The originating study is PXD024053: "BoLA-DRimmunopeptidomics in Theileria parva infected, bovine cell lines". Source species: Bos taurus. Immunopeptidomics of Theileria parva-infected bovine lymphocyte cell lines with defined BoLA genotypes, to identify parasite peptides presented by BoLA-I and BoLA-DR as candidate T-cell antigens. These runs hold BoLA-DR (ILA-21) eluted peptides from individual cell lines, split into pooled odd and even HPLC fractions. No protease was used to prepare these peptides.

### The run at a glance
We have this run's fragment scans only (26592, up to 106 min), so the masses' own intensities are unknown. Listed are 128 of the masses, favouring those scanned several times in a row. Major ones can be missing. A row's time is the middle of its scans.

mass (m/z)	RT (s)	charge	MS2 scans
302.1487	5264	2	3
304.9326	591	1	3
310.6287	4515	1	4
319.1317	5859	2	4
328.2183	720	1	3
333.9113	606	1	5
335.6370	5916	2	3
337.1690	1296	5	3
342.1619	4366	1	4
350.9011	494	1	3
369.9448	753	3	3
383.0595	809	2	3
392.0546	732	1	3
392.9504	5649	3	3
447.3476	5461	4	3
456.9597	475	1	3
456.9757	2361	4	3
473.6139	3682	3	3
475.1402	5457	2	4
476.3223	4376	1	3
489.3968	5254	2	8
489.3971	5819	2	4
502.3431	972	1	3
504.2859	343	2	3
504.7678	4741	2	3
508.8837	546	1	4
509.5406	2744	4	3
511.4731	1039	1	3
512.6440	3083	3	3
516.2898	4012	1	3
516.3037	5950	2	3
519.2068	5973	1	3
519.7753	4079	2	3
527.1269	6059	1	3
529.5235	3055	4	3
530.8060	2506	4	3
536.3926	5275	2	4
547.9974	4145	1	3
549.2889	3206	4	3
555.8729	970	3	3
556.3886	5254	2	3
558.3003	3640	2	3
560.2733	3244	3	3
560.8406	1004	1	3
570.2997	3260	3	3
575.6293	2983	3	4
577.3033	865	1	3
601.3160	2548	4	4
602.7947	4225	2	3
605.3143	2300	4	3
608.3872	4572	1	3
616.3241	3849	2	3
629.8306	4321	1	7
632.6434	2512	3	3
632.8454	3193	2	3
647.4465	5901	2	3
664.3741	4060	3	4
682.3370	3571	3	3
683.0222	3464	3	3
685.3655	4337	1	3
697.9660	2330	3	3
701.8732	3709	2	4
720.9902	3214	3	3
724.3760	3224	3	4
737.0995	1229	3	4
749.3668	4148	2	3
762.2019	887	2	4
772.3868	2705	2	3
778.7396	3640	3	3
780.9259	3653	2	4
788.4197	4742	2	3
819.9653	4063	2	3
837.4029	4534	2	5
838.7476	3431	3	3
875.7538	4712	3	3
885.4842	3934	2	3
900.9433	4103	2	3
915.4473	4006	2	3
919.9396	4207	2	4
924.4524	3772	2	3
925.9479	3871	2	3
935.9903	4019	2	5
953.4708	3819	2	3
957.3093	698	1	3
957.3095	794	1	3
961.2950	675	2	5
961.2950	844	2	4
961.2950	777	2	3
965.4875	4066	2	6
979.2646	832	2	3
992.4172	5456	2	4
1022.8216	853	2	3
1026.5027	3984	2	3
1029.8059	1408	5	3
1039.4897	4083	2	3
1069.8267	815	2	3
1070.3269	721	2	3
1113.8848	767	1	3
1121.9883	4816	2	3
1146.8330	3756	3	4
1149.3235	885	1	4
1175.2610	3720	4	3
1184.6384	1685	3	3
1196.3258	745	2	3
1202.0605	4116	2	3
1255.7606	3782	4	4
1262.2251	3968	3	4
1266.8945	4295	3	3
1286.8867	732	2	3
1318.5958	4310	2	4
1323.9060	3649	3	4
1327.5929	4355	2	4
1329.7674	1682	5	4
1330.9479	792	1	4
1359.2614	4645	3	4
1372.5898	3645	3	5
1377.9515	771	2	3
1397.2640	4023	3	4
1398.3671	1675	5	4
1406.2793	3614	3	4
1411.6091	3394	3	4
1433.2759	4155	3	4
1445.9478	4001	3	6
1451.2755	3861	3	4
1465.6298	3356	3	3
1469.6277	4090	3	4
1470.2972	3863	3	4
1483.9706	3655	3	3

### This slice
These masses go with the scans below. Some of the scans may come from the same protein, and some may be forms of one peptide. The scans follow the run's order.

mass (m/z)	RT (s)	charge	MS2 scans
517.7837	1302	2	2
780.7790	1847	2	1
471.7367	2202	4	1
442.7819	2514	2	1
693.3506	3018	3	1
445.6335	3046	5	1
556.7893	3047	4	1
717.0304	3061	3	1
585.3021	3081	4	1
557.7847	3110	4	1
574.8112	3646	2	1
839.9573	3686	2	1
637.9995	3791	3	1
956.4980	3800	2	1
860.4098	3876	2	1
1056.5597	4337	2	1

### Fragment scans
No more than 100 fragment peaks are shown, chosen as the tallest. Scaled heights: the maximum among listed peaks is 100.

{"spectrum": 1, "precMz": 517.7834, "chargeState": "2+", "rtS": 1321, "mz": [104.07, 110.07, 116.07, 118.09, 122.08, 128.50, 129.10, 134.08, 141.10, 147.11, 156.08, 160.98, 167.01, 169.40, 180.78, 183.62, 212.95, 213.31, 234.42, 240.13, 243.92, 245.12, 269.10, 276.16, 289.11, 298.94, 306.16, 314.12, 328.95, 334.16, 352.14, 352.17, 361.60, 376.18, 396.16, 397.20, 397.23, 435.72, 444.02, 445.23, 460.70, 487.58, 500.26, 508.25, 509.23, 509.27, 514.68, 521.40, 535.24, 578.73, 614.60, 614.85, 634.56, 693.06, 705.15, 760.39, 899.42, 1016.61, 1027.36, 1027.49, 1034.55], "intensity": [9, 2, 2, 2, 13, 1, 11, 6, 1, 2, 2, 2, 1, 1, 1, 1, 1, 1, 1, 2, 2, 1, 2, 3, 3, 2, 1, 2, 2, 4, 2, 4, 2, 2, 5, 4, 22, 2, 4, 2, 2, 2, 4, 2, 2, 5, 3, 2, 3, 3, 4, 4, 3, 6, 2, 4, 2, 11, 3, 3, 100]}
Peak labels: no ion series assigned
Candidates, best first: no peptide assigned

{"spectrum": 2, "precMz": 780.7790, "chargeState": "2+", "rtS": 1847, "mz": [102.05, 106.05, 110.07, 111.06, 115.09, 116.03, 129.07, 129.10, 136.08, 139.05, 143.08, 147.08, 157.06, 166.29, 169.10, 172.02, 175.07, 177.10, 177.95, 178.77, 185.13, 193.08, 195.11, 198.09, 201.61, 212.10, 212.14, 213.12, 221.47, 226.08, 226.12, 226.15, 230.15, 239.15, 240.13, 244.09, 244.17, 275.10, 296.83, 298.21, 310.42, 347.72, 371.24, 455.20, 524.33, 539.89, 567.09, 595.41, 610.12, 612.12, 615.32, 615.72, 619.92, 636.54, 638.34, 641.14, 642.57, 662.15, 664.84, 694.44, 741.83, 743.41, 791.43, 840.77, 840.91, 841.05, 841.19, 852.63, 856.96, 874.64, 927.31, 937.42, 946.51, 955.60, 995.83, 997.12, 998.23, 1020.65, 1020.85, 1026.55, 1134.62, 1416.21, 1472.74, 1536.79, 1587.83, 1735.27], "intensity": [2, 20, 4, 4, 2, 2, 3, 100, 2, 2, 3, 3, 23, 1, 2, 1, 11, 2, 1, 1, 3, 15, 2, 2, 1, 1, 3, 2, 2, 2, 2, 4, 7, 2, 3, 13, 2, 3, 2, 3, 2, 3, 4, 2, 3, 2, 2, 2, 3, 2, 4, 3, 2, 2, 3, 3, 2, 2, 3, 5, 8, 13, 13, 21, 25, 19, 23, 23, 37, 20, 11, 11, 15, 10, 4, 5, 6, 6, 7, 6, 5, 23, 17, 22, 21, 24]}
Peak labels: no ion series assigned
Candidates, best first: no reliable match

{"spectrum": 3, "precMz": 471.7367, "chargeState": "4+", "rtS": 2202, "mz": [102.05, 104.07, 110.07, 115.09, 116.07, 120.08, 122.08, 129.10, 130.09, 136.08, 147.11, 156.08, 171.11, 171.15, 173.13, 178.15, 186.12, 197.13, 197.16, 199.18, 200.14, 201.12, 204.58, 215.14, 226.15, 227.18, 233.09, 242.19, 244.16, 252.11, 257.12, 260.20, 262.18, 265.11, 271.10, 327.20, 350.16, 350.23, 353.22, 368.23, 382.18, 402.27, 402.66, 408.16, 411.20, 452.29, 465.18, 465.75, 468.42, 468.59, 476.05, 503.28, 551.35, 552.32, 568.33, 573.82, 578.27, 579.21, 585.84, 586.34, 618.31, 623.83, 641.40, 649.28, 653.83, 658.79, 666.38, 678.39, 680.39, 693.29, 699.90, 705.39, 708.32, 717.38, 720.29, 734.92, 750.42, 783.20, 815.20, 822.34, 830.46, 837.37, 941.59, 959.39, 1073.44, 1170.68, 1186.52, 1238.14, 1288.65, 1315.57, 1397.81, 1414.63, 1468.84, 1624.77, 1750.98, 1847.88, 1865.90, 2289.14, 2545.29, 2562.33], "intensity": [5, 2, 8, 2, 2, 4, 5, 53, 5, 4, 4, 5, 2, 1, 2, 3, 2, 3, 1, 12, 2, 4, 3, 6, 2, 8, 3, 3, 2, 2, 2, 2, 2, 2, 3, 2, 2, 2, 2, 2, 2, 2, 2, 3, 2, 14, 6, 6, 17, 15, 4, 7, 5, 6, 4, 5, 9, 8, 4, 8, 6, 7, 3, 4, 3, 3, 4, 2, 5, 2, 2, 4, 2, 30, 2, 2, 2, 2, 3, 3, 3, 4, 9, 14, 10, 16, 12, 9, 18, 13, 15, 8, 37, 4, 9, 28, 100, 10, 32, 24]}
Peak labels: 102.05 (a1); 110.07 (imm. H); 156.08 (y1); 204.58 (y3²⁺); 215.14 (a2); 233.09 (y4²⁺); 271.10 (y2); 353.22 (b3-H2O); 402.66 (y7-H2O²⁺); 408.16 (y3); 411.20 (y14⁴⁺); 452.29 (b4-H2O); 465.18 (y4); 551.35 (b5-H2O); 578.27 (y5); 649.28 (y11-H2O²⁺); 653.83 (b11²⁺); 680.39 (b6-H2O); 693.29 (y6); 822.34 (y7); 959.39 (y8); 1073.44 (y9); 1186.52 (y10); 1288.65 (b11-H2O); 1315.57 (y11); 1414.63 (y12); 1624.77 (y14-NH3)
Candidates, best first:
1. EIKVVEINHEDLGHDH [very strong]
Source protein: Solute carrier family 39 member 10 (SLC39A10, F1MM82)

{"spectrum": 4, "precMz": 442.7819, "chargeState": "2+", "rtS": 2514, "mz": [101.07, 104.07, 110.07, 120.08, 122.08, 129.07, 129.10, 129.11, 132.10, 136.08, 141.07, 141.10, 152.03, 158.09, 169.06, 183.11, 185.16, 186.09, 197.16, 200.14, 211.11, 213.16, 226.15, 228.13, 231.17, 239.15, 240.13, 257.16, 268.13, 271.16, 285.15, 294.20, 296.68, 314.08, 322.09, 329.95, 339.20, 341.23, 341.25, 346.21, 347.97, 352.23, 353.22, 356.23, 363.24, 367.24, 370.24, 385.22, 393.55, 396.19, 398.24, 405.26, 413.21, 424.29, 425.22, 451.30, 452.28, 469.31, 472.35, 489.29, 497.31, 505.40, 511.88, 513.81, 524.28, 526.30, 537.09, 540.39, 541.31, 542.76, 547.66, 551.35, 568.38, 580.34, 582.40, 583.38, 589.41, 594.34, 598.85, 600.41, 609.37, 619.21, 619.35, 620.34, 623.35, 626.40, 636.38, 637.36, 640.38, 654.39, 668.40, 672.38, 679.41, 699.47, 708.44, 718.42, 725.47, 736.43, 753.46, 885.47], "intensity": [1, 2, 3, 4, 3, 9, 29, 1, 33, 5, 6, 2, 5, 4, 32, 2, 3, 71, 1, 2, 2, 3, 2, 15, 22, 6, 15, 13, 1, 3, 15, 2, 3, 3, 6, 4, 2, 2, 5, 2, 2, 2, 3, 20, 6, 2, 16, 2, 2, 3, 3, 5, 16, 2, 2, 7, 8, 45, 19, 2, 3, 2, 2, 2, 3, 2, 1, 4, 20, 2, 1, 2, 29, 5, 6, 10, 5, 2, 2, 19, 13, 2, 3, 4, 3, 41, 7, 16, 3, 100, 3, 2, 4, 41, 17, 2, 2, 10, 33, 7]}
Peak labels: 101.07 (imm. Q); 132.10 (y1); 158.09 (a2); 169.06 (b2-NH3); 186.09 (b2); 200.14 (internal QV-CO); 213.16 (y2-H2O); 228.13 (internal QV); 231.17 (y2); 257.16 (a3); 268.13 (b3-NH3); 271.16 (b5²⁺); 285.15 (b3); 341.25 (internal KIV); 356.23 (internal VQK); 370.24 (internal QKI); 385.22 (a4); 396.19 (b4-NH3); 413.21 (b4); 469.31 (internal VQKI); 472.35 (y4); 524.28 (b5-NH3); 541.31 (b5); 583.38 (y5-NH3); 600.41 (y5); 626.40 (a6); 636.38 (b6-H2O); 637.36 (b6-NH3); 654.39 (b6); 699.47 (y6); 725.47 (a7); 736.43 (b7-NH3); 753.46 (b7)
Candidates, best first:
1. GQVQKIVL [strong]
Source protein: Clathrin heavy chain 1 (CLTC, P49951)

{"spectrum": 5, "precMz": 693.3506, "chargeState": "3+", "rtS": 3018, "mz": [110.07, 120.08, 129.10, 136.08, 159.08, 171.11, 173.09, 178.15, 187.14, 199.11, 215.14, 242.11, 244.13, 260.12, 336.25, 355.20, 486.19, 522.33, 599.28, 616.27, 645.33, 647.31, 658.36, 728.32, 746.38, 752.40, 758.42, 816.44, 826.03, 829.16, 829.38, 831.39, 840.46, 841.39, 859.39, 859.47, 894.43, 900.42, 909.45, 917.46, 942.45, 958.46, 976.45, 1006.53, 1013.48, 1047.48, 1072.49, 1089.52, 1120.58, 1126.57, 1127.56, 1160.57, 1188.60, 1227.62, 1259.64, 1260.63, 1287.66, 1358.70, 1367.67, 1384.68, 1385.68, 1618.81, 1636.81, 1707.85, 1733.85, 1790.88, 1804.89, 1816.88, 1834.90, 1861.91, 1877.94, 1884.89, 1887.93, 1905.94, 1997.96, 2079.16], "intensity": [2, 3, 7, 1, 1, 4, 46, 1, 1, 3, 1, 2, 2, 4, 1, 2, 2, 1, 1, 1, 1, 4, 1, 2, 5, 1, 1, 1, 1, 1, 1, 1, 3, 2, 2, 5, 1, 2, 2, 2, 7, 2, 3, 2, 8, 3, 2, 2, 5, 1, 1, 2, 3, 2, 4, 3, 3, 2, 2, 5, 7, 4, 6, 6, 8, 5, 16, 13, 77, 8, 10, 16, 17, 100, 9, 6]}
Peak labels: 110.07 (imm. H); 120.08 (imm. F); 171.11 (a2); 173.09 (y2); 199.11 (b2); 244.13 (y3); 645.33 (internal PPDHVV); 647.31 (b6); 746.38 (b7); 752.40 (b13²⁺); 859.39 (y8); 859.47 (b8); 909.45 (b16-NH3²⁺); 958.46 (y9); 1006.53 (b9); 1072.49 (y10); 1120.58 (b10); 1618.81 (b14); 1816.88 (b16-H2O); 1834.90 (b16); 1861.91 (y17-H2O); 1877.94 (a17); 1887.93 (b17-H2O); 1905.94 (b17)
Candidates, best first:
1. TPPDHVVIFNVQRDTDAPG [very strong]
Source protein: Cadherin EGF LAG seven-pass G-type receptor 2 (CELSR2, G3MXZ5)

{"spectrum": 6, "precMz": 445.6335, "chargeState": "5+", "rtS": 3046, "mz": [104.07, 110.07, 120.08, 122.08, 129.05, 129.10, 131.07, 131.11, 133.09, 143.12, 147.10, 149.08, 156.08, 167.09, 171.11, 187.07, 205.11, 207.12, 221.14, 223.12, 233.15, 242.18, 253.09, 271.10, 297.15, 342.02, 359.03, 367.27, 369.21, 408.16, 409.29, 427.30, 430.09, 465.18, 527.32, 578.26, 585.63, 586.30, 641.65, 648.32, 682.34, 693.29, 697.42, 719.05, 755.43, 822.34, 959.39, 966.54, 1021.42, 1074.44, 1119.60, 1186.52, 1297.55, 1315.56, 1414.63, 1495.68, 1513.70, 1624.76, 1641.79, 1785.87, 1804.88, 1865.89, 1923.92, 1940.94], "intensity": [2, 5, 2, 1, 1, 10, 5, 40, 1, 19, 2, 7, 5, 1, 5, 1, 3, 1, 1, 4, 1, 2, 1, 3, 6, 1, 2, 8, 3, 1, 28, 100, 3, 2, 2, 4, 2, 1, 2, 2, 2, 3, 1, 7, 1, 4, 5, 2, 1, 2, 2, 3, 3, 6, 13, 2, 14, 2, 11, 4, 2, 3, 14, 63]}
Against scan 3, the neutral mass is about 340.21 Da heavier. The peaks in common include that scan's y4, y5, y6, y7, y8, y10, y11 and y12.
Peak labels: 110.07 (imm. H); 143.12 (a2); 156.08 (y1); 171.11 (b2); 187.07 (internal GE); 242.18 (internal IK); 253.09 (y2-H2O); 271.10 (y2); 408.16 (y3); 465.18 (y4); 578.26 (y5); 585.63 (y15³⁺); 693.29 (y6); 822.34 (y7); 959.39 (y8); 1186.52 (y10); 1297.55 (y11-H2O); 1315.56 (y11); 1414.63 (y12); 1495.68 (y13-H2O); 1513.70 (y13); 1624.76 (y14-NH3); 1641.79 (y14); 1865.89 (y16-H2O); 1923.92 (y17-NH3); 1940.94 (y17)
Candidates, best first:
1. LGLGEIKVVEINHEDLGHDH [very strong]
Source protein: Solute carrier family 39 member 10 (SLC39A10, F1MM82)

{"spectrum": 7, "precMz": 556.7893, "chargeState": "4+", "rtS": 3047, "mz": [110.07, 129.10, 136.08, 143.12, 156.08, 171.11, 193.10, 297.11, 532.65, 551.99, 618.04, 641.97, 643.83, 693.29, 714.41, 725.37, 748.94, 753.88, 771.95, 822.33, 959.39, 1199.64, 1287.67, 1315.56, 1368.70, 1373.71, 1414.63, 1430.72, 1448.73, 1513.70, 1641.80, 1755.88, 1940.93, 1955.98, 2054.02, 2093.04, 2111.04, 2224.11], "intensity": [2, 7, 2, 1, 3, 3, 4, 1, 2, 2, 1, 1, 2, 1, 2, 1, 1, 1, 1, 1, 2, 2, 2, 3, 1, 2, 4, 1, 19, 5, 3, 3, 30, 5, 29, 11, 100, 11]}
The same neutral mass as scan 6, at another charge and at about the same time. The peaks in common include that scan's y1, y7, y8, y11, y12, y13, y14 and y17.
Peak labels: 110.07 (imm. H); 143.12 (a2); 156.08 (y1); 171.11 (b2); 822.33 (y7); 959.39 (y8); 1315.56 (y11); 1414.63 (y12); 1513.70 (y13); 1641.80 (y14); 1940.93 (y17); 2054.02 (y18); 2093.04 (y19-H2O); 2111.04 (y19)
Candidates, best first:
1. LGLGEIKVVEINHEDLGHDH [very strong]
Source protein: Solute carrier family 39 member 10 (SLC39A10, F1MM82)

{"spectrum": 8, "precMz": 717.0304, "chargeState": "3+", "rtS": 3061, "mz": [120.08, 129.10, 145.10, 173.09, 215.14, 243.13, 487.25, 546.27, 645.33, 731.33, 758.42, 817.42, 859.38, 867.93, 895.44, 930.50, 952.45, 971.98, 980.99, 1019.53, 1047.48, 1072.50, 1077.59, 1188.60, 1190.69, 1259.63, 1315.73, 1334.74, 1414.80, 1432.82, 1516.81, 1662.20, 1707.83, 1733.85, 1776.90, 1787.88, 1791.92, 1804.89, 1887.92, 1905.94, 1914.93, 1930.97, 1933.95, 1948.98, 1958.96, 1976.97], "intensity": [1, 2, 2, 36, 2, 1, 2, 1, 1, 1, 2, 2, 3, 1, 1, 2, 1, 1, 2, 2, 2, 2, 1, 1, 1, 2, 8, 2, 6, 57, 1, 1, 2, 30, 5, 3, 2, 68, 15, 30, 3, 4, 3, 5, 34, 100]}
Relative to scan 5, the neutral mass is about 71.04 Da heavier. Recurring here: that scan's y8 and y10. Moved by the same mass: that scan's b7 to 817.42 (b8 here), b8 to 930.50 (b9 here), b16 to 1905.94 (b17 here), b17 to 1976.97 (b18 here).
Peak labels: 120.08 (imm. F); 145.10 (a2); 173.09 (b2); 546.27 (internal PPDHV); 645.33 (internal PPDHVV); 731.33 (y7); 817.42 (b8); 859.38 (y8); 930.50 (b9); 1072.50 (y10); 1887.92 (b17-H2O); 1905.94 (b17); 1948.98 (a18); 1958.96 (b18-H2O); 1976.97 (b18)
Candidates, best first:
1. ATPPDHVVIFNVQRDTDAPG [strong]
Source protein: Cadherin EGF LAG seven-pass G-type receptor 2 (CELSR2, G3MXZ5)

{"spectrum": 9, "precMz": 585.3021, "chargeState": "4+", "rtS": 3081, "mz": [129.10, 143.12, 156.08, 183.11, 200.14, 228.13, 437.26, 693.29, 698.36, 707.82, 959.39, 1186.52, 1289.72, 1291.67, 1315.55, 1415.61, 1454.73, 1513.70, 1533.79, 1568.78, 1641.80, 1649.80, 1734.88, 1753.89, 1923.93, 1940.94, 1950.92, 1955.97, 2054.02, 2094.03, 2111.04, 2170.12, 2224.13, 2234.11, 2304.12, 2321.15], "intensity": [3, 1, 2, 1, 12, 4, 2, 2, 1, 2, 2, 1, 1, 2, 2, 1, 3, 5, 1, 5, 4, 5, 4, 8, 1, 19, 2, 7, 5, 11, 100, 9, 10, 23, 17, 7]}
Against scan 6, the neutral mass is about 114.05 Da heavier. The peaks in common include that scan's y1, y6, y8, y10, y11, y13, y14 and y17.
Peak labels: 156.08 (y1); 200.14 (a2); 228.13 (b2); 693.29 (y6); 707.82 (y12²⁺); 959.39 (y8); 1186.52 (y10); 1315.55 (y11); 1513.70 (y13); 1641.80 (y14); 1923.93 (y17-NH3); 1940.94 (y17); 2054.02 (y18); 2094.03 (y19-NH3); 2111.04 (y19); 2224.13 (y20)
Candidates, best first:
1. NLGLGEIKVVEINHEDLGHDH [very strong]
Source protein: Solute carrier family 39 member 10 (SLC39A10, F1MM82)

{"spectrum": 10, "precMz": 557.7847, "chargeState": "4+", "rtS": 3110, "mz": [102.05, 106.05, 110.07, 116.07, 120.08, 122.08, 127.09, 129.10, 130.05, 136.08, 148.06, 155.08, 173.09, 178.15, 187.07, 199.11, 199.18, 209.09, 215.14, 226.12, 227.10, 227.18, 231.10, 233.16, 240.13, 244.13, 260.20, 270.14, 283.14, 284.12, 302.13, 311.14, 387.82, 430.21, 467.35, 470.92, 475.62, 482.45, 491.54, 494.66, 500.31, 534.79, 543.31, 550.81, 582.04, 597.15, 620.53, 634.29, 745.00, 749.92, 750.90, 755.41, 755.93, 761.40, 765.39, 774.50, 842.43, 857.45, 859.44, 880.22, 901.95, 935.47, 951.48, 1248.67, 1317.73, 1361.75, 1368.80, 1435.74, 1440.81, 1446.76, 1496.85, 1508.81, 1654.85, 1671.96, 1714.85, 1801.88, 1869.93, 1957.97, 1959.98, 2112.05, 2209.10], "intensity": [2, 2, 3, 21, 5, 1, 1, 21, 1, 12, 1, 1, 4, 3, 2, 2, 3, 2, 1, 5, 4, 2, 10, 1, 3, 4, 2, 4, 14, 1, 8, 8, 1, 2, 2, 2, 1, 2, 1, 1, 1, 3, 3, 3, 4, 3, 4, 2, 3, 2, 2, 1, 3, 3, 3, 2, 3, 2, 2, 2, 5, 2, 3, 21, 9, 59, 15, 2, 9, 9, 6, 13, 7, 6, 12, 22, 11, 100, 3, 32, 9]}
Peak labels: 102.05 (imm. E); 110.07 (imm. H); 116.07 (y1); 120.08 (imm. F); 155.08 (b2-H2O); 173.09 (b2); 226.12 (y2-H2O); 227.10 (y2-NH3); 244.13 (y2); 284.12 (b3-H2O); 302.13 (b3)
Candidates, best first:
1. TAEGVLRTGSFGSHPPFKDQP [strong]
Source protein: StAR-related lipid transfer protein 9 (STARD9, A0A3Q1MJN2)

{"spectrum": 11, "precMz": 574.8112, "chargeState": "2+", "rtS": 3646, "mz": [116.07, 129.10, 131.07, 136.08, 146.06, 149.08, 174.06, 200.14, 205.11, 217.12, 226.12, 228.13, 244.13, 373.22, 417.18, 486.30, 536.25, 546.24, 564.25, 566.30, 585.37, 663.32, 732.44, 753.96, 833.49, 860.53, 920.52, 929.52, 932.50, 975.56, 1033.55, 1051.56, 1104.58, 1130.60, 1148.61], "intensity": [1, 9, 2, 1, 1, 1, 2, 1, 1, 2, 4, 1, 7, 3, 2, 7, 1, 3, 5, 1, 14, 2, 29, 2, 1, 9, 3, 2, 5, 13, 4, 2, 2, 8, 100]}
Peak labels: 116.07 (y1); 146.06 (a1); 174.06 (b1); 217.12 (y2); 244.13 (internal DK); 373.22 (y3); 417.18 (b3); 486.30 (y4); 536.25 (a4); 546.24 (b4-H2O); 564.25 (b4); 585.37 (y5); 663.32 (b5); 732.44 (y6); 860.53 (y7); 932.50 (b7); 975.56 (y8); 1033.55 (b8); 1148.61 (precursor)
Candidates, best first:
1. (+42.01)-MDKFVIRTP [very strong]
Source protein: Transcription elongation factor A N-terminal and central domain-containing protein 2 (TCEANC2, A5PKE4)

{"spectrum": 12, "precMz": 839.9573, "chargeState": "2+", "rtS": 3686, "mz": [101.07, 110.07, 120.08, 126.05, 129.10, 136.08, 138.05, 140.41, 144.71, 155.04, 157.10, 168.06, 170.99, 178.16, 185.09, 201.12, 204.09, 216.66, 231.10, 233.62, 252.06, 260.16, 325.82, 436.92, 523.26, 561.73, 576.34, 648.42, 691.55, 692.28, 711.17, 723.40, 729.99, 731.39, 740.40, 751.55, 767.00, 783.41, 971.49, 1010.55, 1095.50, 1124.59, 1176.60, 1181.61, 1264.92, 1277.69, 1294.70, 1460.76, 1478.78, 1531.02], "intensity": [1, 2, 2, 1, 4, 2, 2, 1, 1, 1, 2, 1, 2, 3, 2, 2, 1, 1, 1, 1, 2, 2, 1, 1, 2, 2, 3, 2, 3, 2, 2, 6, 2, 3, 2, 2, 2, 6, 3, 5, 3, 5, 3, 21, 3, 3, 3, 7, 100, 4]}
Peak labels: 101.07 (imm. Q); 120.08 (imm. F); 157.10 (internal SP-CO); 185.09 (internal SP); 201.12 (b2); 260.16 (y2); 576.34 (y5); 723.40 (y6); 731.39 (y14-NH3²⁺); 783.41 (y15²⁺); 1010.55 (y9); 1124.59 (y10); 1181.61 (y11); 1294.70 (y12); 1460.76 (y14-H2O); 1478.78 (y14)
Candidates, best first:
1. LSPSLGNSSIFKTSQL [very strong]
Source protein: Nuclear pore complex protein Nup153 (NUP153, A0A3Q1MAS6)

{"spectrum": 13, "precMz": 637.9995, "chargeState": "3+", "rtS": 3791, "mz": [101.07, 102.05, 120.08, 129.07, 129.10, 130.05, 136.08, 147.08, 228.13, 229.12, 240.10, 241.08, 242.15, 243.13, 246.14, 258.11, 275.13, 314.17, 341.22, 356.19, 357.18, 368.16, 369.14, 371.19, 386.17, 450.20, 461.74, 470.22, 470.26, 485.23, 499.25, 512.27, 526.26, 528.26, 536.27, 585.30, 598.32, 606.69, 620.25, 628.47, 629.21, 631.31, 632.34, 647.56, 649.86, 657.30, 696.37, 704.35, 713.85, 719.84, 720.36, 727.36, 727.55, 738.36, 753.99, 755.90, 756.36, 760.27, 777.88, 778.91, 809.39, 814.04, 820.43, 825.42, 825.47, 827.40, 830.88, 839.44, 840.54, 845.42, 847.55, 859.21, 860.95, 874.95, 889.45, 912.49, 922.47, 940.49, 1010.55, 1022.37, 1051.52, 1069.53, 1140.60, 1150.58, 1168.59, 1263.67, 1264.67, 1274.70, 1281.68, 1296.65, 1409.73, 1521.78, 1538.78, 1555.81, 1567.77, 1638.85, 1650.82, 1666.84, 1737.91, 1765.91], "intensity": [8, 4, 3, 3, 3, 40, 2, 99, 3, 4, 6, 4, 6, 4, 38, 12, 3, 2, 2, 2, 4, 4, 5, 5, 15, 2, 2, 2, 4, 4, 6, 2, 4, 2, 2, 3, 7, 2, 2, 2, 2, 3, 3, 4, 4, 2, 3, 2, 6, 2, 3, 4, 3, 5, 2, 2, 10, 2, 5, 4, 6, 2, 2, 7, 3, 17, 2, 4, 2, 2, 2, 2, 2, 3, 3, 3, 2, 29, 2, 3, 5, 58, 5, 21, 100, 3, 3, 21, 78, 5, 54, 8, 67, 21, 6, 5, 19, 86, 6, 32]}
Peak labels: 101.07 (imm. Q); 102.05 (a1); 120.08 (imm. F); 129.07 (y1-H2O); 130.05 (y1-NH3); 147.08 (y1); 228.13 (y2-H2O); 229.12 (y2-NH3); 240.10 (internal QE-H2O); 242.15 (internal IQ); 243.13 (internal LE); 246.14 (y2); 258.11 (internal QE); 314.17 (internal ALE); 341.22 (internal VIQ); 356.19 (y3-H2O); 357.18 (y3-NH3); 368.16 (internal QEQ-H2O); 371.19 (internal IQE); 386.17 (internal QEQ); 461.74 (b8-H2O²⁺); 470.26 (internal EVIQ); 485.23 (y4-H2O); 499.25 (internal IQEQ); 526.26 (b9-H2O²⁺); 631.31 (y5); 632.34 (b11-H2O²⁺); 657.30 (b5); 696.37 (b12-H2O²⁺); 727.36 (y6-NH3); 738.36 (b6-H2O); 756.36 (b6); 809.39 (b7-H2O); 827.40 (b7); 874.95 (b15-NH3²⁺); 912.49 (a8); 922.47 (b8-H2O); 940.49 (b8); 1051.52 (b9-H2O); 1069.53 (b9); 1140.60 (a10); 1150.58 (b10-H2O); 1168.59 (b10); 1263.67 (b11-H2O); 1281.68 (b11); 1409.73 (b12); 1538.78 (b13); 1638.85 (a14); 1666.84 (b14); 1737.91 (a15); 1765.91 (b15)
Candidates, best first:
1. EKHDFVALEVIQEQVQ [very strong]
Source protein: Cadherin EGF LAG seven-pass G-type receptor 2 (CELSR2, G3MXZ5)

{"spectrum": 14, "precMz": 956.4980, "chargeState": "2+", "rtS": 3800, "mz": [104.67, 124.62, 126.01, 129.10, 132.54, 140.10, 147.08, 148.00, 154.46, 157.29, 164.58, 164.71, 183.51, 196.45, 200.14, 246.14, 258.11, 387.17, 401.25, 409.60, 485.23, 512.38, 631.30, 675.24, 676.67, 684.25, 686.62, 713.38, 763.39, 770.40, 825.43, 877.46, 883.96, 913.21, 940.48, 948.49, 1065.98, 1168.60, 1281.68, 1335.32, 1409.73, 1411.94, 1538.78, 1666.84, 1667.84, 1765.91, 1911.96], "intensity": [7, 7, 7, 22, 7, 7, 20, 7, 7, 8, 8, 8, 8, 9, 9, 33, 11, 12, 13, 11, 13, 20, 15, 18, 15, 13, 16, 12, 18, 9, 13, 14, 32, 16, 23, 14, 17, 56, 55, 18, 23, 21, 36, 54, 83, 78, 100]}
Same neutral mass as scan 13, in a different charge state and at about the same time. Recurring here: that scan's b11, b12, b13, b14, b15, y1, y2 and y5.
Peak labels: 147.08 (y1); 246.14 (y2); 258.11 (internal QE); 485.23 (y4-H2O); 631.30 (y5); 940.48 (b8); 1168.60 (b10); 1281.68 (b11); 1409.73 (b12); 1538.78 (b13); 1666.84 (b14); 1667.84 (b14+i); 1765.91 (b15)
Candidates, best first:
1. EKHDFVALEVIQEQVQ [strong]
Source protein: Cadherin EGF LAG seven-pass G-type receptor 2 (CELSR2, G3MXZ5)

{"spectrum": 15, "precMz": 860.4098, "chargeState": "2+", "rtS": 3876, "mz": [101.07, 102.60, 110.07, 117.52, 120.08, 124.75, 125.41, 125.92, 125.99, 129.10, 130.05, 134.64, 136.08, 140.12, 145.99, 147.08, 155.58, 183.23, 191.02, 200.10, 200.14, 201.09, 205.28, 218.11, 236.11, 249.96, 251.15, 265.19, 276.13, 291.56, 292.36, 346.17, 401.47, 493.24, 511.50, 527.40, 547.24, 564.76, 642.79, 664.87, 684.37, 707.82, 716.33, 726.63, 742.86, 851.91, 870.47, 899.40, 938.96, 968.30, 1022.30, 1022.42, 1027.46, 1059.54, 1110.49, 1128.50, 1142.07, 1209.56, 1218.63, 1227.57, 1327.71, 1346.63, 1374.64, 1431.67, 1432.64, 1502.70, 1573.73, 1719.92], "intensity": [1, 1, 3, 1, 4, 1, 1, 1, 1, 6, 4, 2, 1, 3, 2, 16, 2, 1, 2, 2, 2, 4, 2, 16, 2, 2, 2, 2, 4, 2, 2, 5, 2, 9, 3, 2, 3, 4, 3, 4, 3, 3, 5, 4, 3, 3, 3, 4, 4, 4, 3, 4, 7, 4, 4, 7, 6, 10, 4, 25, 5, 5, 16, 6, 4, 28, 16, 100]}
Peak labels: 101.07 (imm. Q); 110.07 (imm. H); 120.08 (imm. F); 130.05 (y1-NH3); 147.08 (y1); 200.10 (y2-H2O); 201.09 (y2-NH3); 218.11 (y2); 251.15 (internal LH); 276.13 (internal FQ); 346.17 (y4); 493.24 (y5); 564.76 (b10²⁺); 707.82 (b13-NH3²⁺); 716.33 (b13²⁺); 742.86 (b14-H2O²⁺); 899.40 (b8); 1027.46 (b9); 1110.49 (b10-H2O); 1128.50 (b10); 1209.56 (b11-H2O); 1218.63 (y11); 1227.57 (b11); 1374.64 (b12); 1431.67 (b13); 1502.70 (b14); 1573.73 (b15)
Candidates, best first:
1. DNGQSLHFQTVFGAAQ [very strong]
Source protein: Arginine--tRNA ligase, cytoplasmic (RARS1, A7YW98)

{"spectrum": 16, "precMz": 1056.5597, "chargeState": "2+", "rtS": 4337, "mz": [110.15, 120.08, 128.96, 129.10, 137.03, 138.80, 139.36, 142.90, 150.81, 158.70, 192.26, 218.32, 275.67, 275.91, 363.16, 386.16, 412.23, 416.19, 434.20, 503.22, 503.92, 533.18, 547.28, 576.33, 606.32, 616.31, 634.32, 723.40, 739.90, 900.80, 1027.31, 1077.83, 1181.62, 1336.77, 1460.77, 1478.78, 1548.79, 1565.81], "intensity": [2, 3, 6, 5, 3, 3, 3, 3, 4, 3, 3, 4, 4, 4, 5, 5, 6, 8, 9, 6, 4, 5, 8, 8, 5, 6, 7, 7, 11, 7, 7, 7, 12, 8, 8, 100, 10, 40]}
Relative to scan 12, the neutral mass is about 433.20 Da heavier. The peaks in common include scan 12's y5, y6, y11 and y14. Moved by the same mass: scan 12's b2 to 634.32 (b7 here).
Peak labels: 120.08 (imm. F); 363.16 (b4); 416.19 (b5-H2O); 434.20 (b5); 547.28 (b6); 576.33 (y5); 606.32 (a7); 616.31 (b7-H2O); 634.32 (b7); 723.40 (y6); 739.90 (y14²⁺); 1181.62 (y11); 1460.77 (y14-H2O); 1478.78 (y14); 1548.79 (y15-NH3); 1565.81 (y15)
Candidates, best first:
1. SAFGALSPSLGNSSIFKTSQL [strong]
Source protein: Nuclear pore complex protein Nup153 (NUP153, A0A3Q1MAS6)

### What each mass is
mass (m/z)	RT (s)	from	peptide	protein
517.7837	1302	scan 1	unknown	-
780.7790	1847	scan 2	unknown	-
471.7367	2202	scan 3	EIKVVEINHEDLGHDH	SLC39A10
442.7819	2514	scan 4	GQVQKIVL	CLTC
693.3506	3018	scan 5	TPPDHVVIFNVQRDTDAPG	CELSR2
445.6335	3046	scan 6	LGLGEIKVVEINHEDLGHDH	SLC39A10
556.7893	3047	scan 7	LGLGEIKVVEINHEDLGHDH	SLC39A10
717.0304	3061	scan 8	ATPPDHVVIFNVQRDTDAPG	CELSR2
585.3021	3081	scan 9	NLGLGEIKVVEINHEDLGHDH	SLC39A10
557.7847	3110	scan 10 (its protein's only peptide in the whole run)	TAEGVLRTGSFGSHPPFKDQP	STARD9 (rests on one peptide)
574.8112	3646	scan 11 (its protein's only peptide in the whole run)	(+42.01)-MDKFVIRTP	TCEANC2 (rests on one peptide)
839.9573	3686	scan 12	LSPSLGNSSIFKTSQL	NUP153
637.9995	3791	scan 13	EKHDFVALEVIQEQVQ	CELSR2
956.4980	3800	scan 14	EKHDFVALEVIQEQVQ	CELSR2
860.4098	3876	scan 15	DNGQSLHFQTVFGAAQ	RARS1
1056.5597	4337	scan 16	SAFGALSPSLGNSSIFKTSQL	NUP153

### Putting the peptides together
- Scans 3, 6, 7 and 9: 3 peptides of Solute carrier family 39 member 10 (SLC39A10, F1MM82). These scans cover residues 88-108 of its 866 residues.
- Scans 5, 8, 13 and 14: 3 peptides of Cadherin EGF LAG seven-pass G-type receptor 2 (CELSR2, G3MXZ5). These scans cover residues 1155-1174 and 1409-1424 of its 3013 residues.
- Scans 12 and 16: 2 peptides of Nuclear pore complex protein Nup153 (NUP153, A0A3Q1MAS6). These scans cover residues 234-254 of its 1480 residues.